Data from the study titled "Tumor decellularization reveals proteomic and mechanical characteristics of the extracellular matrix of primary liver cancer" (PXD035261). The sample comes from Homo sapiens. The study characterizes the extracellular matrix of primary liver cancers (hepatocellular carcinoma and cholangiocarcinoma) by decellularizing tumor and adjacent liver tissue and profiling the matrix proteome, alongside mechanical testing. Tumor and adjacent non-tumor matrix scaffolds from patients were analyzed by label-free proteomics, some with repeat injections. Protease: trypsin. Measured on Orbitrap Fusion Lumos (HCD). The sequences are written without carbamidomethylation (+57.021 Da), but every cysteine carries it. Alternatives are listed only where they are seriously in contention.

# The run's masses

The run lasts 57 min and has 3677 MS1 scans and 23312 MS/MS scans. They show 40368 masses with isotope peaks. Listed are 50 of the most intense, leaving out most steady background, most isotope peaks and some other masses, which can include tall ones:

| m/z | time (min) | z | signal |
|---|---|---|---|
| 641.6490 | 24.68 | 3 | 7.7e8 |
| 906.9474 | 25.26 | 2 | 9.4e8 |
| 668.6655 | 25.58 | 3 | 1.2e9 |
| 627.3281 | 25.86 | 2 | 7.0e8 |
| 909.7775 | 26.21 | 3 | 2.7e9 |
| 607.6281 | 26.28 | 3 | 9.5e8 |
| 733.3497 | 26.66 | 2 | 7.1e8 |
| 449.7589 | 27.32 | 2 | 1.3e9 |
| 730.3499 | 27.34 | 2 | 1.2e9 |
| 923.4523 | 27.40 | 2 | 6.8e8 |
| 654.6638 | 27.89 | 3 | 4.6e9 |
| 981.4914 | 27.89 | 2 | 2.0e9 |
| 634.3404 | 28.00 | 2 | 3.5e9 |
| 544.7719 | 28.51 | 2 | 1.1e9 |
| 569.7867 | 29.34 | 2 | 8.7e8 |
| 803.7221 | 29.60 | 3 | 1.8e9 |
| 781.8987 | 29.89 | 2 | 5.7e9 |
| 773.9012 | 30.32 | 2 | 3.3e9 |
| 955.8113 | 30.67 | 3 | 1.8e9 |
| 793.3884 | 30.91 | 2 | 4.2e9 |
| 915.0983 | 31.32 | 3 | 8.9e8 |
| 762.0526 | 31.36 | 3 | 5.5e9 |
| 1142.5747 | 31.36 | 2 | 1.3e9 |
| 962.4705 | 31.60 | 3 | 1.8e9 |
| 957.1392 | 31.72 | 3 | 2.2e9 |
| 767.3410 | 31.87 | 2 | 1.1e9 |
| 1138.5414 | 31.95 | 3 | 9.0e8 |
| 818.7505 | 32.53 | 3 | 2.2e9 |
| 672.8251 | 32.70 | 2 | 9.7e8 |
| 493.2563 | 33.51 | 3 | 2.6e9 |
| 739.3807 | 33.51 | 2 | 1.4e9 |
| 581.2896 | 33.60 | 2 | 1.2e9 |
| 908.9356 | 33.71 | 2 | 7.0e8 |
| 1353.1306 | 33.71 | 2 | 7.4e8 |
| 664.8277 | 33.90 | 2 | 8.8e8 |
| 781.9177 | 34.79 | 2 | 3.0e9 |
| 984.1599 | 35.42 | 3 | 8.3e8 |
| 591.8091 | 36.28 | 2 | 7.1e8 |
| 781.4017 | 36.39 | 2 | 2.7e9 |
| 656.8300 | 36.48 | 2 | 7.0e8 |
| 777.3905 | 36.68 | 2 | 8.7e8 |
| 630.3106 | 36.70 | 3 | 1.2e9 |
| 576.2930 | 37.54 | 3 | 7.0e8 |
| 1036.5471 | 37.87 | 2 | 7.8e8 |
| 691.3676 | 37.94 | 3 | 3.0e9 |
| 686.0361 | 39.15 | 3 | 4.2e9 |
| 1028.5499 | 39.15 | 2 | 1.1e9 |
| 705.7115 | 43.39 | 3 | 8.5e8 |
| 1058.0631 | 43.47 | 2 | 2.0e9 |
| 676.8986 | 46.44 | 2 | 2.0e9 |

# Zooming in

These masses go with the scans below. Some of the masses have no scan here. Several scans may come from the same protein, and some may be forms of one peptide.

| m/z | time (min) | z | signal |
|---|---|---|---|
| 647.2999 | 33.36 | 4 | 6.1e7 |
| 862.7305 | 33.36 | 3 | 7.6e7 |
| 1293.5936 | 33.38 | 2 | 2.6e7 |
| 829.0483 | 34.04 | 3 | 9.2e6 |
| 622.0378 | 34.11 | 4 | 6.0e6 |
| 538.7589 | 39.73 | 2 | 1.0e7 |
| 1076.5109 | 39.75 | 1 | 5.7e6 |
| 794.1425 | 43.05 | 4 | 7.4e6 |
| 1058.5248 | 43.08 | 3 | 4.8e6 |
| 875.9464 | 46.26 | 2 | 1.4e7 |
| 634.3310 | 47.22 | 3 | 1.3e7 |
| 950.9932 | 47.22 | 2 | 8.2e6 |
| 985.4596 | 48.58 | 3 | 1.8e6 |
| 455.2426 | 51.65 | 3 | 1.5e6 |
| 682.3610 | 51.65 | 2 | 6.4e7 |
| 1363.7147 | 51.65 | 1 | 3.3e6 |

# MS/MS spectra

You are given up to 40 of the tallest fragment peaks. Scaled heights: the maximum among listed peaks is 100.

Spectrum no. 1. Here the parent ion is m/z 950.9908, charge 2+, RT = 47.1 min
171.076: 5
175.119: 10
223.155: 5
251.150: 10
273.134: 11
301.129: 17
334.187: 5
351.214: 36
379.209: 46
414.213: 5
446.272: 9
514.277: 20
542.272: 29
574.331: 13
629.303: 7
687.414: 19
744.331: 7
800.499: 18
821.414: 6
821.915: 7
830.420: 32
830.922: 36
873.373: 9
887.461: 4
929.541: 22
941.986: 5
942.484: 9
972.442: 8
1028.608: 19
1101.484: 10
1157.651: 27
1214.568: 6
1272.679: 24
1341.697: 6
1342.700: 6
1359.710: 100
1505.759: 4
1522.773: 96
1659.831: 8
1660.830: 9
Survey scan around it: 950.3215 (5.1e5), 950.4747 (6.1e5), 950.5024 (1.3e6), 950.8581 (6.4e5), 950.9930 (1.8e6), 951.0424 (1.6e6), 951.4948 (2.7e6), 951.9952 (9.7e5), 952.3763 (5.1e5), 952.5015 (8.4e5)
Shortlist: {"GALHYSDEVEIIQGLTR": "99%"}
Identified fragments:
  1359.710 y12
  1522.773 y13
  379.209 b4
  830.922 y14++ isotope
  351.214 a4
  830.420 y14++
  542.272 b5
  1157.651 y10
  1272.679 y11
  929.541 y8
  514.277 a5
  1028.608 y9
  687.414 y6
  800.499 y7
  301.129 internal HY
  574.331 y5
  273.134 internal HY-CO
  175.119 y1
  1101.484 b10
  251.150 internal LH
  446.272 y4
  1660.830 y14 isotope
  873.373 b8
  942.484 parent-NH3++
  1659.831 y14
  972.442 b9
  821.915 y14-H2O++ isotope
  744.331 b7
  629.303 b6
  1214.568 b11
  821.414 y14-H2O++
  1342.700 y12-H2O isotope
  1341.697 y12-H2O
  223.155 internal LH-CO
  941.986 parent-H2O++
  414.213 internal LHY
  1505.759 y13-NH3

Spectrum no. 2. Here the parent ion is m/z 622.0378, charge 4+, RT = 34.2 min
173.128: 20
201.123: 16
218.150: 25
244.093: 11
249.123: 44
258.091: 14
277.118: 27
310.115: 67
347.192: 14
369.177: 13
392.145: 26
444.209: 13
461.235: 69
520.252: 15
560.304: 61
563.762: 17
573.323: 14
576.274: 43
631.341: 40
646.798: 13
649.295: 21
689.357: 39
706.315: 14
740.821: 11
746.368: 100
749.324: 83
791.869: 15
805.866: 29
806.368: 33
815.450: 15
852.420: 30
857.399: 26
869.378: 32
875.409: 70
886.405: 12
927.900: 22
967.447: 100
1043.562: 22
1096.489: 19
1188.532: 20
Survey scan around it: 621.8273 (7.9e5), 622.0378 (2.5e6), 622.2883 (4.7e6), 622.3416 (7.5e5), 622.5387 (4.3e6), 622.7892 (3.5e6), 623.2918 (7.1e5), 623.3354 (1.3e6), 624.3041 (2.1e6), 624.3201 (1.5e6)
Shortlist: {"DGHPLEGYKEPCGGLEDAVNEAK": "99%"}
Identified fragments:
  746.368 y7
  749.324 b14++
  875.409 y8
  461.235 y4
  310.115 b3
  560.304 y5
  631.341 y6
  806.368 b15++ isotope
  869.378 b8
  805.866 b15++
  857.399 y8-H2O
  218.150 y2
  927.900 b17++
  649.295 b6
  563.762 b10++
  201.123 y2-NH3
  520.252 b5
  706.315 b7
  258.091 internal PC
  347.192 y3
  444.209 y4-NH3
  244.093 internal NE

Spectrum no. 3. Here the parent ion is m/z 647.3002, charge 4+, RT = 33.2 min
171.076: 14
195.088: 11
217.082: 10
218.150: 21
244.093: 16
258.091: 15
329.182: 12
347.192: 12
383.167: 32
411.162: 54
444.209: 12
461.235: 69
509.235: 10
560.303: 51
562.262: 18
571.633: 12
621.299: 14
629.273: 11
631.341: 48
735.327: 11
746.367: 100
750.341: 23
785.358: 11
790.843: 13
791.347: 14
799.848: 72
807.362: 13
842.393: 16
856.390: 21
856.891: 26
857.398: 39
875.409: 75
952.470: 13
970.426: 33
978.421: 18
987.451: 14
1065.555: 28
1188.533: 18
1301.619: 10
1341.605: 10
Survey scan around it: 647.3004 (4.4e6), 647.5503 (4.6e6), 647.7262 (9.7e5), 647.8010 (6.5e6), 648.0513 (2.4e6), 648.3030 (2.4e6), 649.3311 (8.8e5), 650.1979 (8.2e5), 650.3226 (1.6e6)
Relative to scan 2, the neutral mass is about 101.05 Da heavier. The peaks in common include scan 2's y2, y3, y4, y5, y6, y7 and y8. Shifted by that mass: that scan's b3 to 411.162 (b4 here), b5 to 621.299 (b6 here), b6 to 750.341 (b7 here), b7 to 807.362 (b8 here), b8 to 970.426 (b9 here).
Shortlist: {"TDGHPLEGYKEPCGGLEDAVNEAK": "99%"}
Identified fragments:
  746.367 y7
  875.409 y8
  799.848 b15++
  461.235 y4
  411.162 b4
  560.303 y5
  631.341 y6
  857.398 y8-H2O
  970.426 b9
  383.167 a4
  856.891 b16++ isotope
  750.341 b7
  218.150 y2
  856.390 b16++
  978.421 b18++
  244.093 internal NE
  258.091 internal PC
  791.347 b15-H2O++ isotope
  621.299 b6
  807.362 b8
  790.843 b15-H2O++
  444.209 y4-NH3
  347.192 y3
  329.182 y3-H2O
  195.088 internal GH
  1341.605 y13-H2O
  217.082 b2

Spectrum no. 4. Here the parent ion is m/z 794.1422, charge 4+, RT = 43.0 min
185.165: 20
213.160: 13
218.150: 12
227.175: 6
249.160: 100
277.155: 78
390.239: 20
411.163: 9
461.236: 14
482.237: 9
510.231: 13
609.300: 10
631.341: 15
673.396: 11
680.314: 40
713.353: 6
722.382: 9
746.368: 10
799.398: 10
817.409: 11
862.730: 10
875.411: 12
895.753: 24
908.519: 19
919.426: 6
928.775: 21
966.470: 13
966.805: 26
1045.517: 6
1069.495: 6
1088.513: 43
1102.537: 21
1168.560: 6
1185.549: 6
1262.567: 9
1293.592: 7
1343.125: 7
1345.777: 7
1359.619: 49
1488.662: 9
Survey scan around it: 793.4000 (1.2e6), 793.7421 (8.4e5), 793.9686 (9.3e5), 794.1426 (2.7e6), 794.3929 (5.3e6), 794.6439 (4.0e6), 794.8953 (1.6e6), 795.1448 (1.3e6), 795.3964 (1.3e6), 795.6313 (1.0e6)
Relative to scan 3, the neutral mass is about 587.37 Da heavier. The peaks in common include that scan's y2, y4, y6, y7 and y8.
Shortlist: {"YLIVVTDGHPLEGYKEPCGGLEDAVNEAK": "99%"}
Identified fragments:
  249.160 a2
  277.155 b2
  1359.619 y13
  1088.513 y20++
  680.314 y13++
  966.805 y27+++ isotope
  895.753 y25+++
  1102.537 y11
  928.775 y26+++
  390.239 b3
  185.165 internal IV-CO
  631.341 y6
  461.236 y4
  966.470 y27+++
  213.160 internal IV
  875.411 y8
  218.150 y2
  746.368 y7
  862.730 y24+++
  1262.567 y12
  1488.662 y14
  411.163 internal TDGH
  1343.125 y25++
  1293.592 y24++
  1045.517 y10
  227.175 internal LI
  1185.549 y22++

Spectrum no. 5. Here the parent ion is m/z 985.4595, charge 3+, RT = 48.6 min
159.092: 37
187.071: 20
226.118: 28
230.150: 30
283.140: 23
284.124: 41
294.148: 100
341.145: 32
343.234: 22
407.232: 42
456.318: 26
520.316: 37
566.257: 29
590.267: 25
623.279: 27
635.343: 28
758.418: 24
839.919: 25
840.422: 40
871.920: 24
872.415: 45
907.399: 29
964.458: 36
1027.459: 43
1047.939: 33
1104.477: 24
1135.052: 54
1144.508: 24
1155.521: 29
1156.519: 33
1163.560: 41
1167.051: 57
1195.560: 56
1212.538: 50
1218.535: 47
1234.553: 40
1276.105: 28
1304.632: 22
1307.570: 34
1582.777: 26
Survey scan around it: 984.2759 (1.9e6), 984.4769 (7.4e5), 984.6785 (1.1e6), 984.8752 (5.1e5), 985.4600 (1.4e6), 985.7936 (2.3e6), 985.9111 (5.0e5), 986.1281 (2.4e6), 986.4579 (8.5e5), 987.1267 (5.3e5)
Shortlist: {"GPEGPQGPP[Oxidation]GHQGPPGPDECEILDIIM[Oxidation]K": "35%"}
Identified fragments:
  294.148 y2
  1212.538 b13
  872.415 y15++ isotope
  1027.459 b11
  407.232 y3
  284.124 b3
  840.422 y15-CH4SO++ isotope
  520.316 y4
  964.458 y17++
  1156.519 b12 isotope
  341.145 b4
  230.150 y2-CH4SO
  566.257 b6
  1155.521 b12
  635.343 y5
  623.279 b7
  456.318 y4-CH4SO
  839.919 y15-CH4SO++
  590.267 internal PP[Oxidation]GHQG
  871.920 y15++
  283.140 internal GPQ
  343.234 y3-CH4SO

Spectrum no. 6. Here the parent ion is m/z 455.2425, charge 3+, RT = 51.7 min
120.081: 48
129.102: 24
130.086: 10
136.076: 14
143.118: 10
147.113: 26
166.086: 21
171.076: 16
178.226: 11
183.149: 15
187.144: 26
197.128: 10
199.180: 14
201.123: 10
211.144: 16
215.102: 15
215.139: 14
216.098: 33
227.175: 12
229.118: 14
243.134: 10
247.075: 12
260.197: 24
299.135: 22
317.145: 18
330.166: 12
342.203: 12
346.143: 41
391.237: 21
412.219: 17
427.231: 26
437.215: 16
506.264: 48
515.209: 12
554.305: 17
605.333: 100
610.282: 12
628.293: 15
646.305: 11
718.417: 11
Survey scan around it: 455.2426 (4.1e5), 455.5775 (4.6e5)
Shortlist: {"SQTIDTIVDMIK": "99%"}
Identified fragments:
  605.333 y5
  506.264 y4
  346.143 internal VDM
  216.098 b2
  187.144 internal TI-CO
  147.113 y1
  129.102 y1-H2O
  260.197 y2
  299.135 b3-H2O
  391.237 y3
  317.145 b3
  412.219 b4-H2O
  628.293 b6-H2O
  215.102 internal VD
  229.118 internal ID
  215.139 internal TI
  330.166 internal TID
  247.075 internal DM
  718.417 y6
  646.305 b6
  130.086 y1-NH3
  201.123 internal ID-CO
  197.128 internal TI-H2O

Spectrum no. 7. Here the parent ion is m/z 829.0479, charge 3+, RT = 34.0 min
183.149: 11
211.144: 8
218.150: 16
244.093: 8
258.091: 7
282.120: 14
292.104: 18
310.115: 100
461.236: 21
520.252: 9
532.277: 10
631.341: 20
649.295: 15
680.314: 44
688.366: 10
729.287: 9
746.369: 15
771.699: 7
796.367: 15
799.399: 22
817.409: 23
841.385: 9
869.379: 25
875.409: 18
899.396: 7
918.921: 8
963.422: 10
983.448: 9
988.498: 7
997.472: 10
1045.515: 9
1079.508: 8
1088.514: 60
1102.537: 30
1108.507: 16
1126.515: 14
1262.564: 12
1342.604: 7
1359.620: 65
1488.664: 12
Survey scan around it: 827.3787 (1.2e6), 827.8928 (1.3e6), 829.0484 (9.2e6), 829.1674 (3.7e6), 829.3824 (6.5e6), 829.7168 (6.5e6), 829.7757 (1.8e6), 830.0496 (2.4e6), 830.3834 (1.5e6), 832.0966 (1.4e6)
Same neutral mass as scan 2, in a different charge state and at about the same time. The peaks in common include that scan's b5, b6, b8, y2, y4, y6, y7 and y8.
Shortlist: {"DGHPLEGYKEPCGGLEDAVNEAK": "99%"}
Identified fragments:
  310.115 b3
  1359.620 y13
  1088.514 y20++
  680.314 y13++
  1102.537 y11
  869.379 b8
  461.236 y4
  631.341 y6
  875.409 y8
  292.104 b3-H2O
  218.150 y2
  1108.507 b10-H2O
  649.295 b6
  746.369 y7
  282.120 a3
  1126.515 b10
  1488.664 y14
  1262.564 y12
  183.149 internal PL-CO
  997.472 b9
  688.366 internal PLEGYK
  963.422 b18++
  841.385 a8
  520.252 b5
  1045.515 y10
  983.448 y18++
  211.144 internal PL
  244.093 internal NE
  1079.508 y20-H2O++
  918.921 y17++
  258.091 internal PC
  771.699 y21+++
  988.498 y9
  1342.604 y13-NH3

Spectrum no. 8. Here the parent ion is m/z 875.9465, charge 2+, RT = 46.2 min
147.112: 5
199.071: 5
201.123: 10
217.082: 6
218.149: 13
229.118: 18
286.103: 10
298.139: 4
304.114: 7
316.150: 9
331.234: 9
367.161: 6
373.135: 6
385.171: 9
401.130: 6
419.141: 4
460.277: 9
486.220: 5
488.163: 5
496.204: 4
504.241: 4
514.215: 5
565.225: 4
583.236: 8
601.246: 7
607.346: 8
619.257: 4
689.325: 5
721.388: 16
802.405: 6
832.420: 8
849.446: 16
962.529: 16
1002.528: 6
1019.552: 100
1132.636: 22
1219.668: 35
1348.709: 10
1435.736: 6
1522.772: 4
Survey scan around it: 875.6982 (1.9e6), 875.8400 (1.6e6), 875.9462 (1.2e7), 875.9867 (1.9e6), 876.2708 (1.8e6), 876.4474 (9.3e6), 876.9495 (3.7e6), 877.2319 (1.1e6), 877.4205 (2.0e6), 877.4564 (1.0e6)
Shortlist: {"LDSSESIGLQNFEIAK": "99%"}
Identified fragments:
  1019.552 y9
  1219.668 y11
  1132.636 y10
  229.118 b2
  849.446 y7
  962.529 y8
  721.388 y6
  218.149 y2
  286.103 internal SSE-H2O
  1348.709 y12
  201.123 a2
  460.277 y4
  331.234 y3
  385.171 b4-H2O
  316.150 b3
  607.346 y5
  832.420 y7-NH3
  601.246 b6-H2O
  304.114 internal SSE
  217.082 internal SE
  1435.736 y13
  1002.528 y9-NH3
  147.112 y1
  199.071 internal SE-H2O
  514.215 b5-H2O
  298.139 b3-H2O
  504.241 internal NFEI
  619.257 b6
  1522.772 y14
  419.141 internal DSSE

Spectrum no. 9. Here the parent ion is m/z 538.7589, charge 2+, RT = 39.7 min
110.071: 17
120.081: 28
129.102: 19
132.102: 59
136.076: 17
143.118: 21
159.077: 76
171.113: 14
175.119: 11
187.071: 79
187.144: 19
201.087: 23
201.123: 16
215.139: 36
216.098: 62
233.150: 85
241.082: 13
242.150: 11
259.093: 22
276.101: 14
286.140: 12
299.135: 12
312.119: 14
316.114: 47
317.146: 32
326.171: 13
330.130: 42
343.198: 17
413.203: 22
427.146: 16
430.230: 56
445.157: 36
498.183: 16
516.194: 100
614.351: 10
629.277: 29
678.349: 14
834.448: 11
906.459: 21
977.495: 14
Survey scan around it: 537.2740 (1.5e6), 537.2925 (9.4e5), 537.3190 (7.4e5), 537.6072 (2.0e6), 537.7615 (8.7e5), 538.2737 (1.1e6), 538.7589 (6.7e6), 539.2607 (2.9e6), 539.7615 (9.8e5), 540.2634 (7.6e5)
Shortlist: {"DAEEAISQTI": "99%"}
Identified fragments:
  516.194 b5
  233.150 y2
  187.071 b2
  159.077 a2
  216.098 internal SQ
  132.102 y1
  430.230 y4-H2O
  316.114 b3
  330.130 internal AEE
  215.139 y2-H2O
  445.157 b4
  317.146 internal SQT
  629.277 b6
  201.087 internal AE
  259.093 internal EE
  343.198 y3-H2O
  201.123 internal IS
  498.183 b5-H2O
  427.146 b4-H2O
  312.119 internal AEE-H2O
  241.082 internal EE-H2O
  299.135 internal SQT-H2O
  614.351 y6-H2O

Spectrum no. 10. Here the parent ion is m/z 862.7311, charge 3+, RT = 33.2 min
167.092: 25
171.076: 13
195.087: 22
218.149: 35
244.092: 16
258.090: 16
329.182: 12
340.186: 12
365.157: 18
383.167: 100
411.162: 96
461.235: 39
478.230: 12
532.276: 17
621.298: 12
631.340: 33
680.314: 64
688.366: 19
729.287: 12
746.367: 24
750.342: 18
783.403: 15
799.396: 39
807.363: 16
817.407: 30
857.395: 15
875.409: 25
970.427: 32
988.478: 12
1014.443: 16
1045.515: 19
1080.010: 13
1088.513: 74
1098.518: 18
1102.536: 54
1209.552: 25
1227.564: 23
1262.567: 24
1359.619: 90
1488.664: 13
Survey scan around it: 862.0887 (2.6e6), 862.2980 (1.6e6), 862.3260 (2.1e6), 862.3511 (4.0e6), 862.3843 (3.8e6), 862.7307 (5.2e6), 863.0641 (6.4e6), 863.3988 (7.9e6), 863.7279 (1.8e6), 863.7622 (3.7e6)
Same neutral mass as scan 3, at another charge and at about the same time. Recurring here: that scan's b7, b8, b9, y2, y4, y6, y7 and y8.
Shortlist: {"TDGHPLEGYKEPCGGLEDAVNEAK": "99%"}
Identified fragments:
  383.167 a4
  411.162 b4
  1359.619 y13
  1088.513 y20++
  680.314 y13++
  1102.536 y11
  461.235 y4
  218.149 y2
  631.340 y6
  970.427 b9
  167.092 internal GH-CO
  1209.552 b11-H2O
  875.409 y8
  746.367 y7
  1262.567 y12
  1227.564 b11
  195.087 internal GH
  688.366 internal PLEGYK
  1045.515 y10
  750.342 b7
  1098.518 b10
  258.090 internal PC
  807.363 b8
  244.092 internal NE
  857.395 y8-H2O
  1488.664 y14
  1080.010 y20-NH3++
  621.298 b6
  478.230 internal EGYK
  329.182 y3-H2O
  340.186 internal PLE

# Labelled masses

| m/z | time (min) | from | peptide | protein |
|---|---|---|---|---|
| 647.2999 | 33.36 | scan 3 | TDGHPLEGYKEPCGGLEDAVNEAK | COL6A1 |
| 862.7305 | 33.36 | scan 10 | TDGHPLEGYKEPCGGLEDAVNEAK | COL6A1 |
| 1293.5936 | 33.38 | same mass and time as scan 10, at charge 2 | TDGHPLEGYKEPCGGLEDAVNEAK | COL6A1 |
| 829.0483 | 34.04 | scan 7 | DGHPLEGYKEPCGGLEDAVNEAK | COL6A1 |
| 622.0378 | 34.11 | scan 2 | DGHPLEGYKEPCGGLEDAVNEAK | COL6A1 |
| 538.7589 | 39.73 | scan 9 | DAEEAISQTI | COL6A1 |
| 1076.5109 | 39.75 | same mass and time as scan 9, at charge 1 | DAEEAISQTI | COL6A1 |
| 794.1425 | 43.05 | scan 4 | YLIVVTDGHPLEGYKEPCGGLEDAVNEAK | COL6A1 |
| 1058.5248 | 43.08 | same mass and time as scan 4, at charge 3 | YLIVVTDGHPLEGYKEPCGGLEDAVNEAK | COL6A1 |
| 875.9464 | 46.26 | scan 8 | LDSSESIGLQNFEIAK | COL6A1 |
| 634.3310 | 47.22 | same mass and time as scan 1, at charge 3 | GALHYSDEVEIIQGLTR | COL6A1 |
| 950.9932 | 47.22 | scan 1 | GALHYSDEVEIIQGLTR | COL6A1 |
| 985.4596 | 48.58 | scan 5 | GPEGPQGPP[Oxidation]GHQGPPGPDECEILDIIM[Oxidation]K (only a guess) | COL6A1, if the peptide is right |
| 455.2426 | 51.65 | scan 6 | SQTIDTIVDMIK | COL6A1 |
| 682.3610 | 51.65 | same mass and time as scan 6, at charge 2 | SQTIDTIVDMIK | COL6A1 |
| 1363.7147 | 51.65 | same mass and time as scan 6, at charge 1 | SQTIDTIVDMIK | COL6A1 |

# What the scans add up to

- Scans 1, 2, 3, 4, 6, 7, 8, 9 and 10: 7 peptides of Collagen alpha-1(VI) chain (COL6A1, P12109). These scans cover residues 89-105, 152-180, 223-240 and 620-635 of its 1028 residues. Scan 5 may belong here too.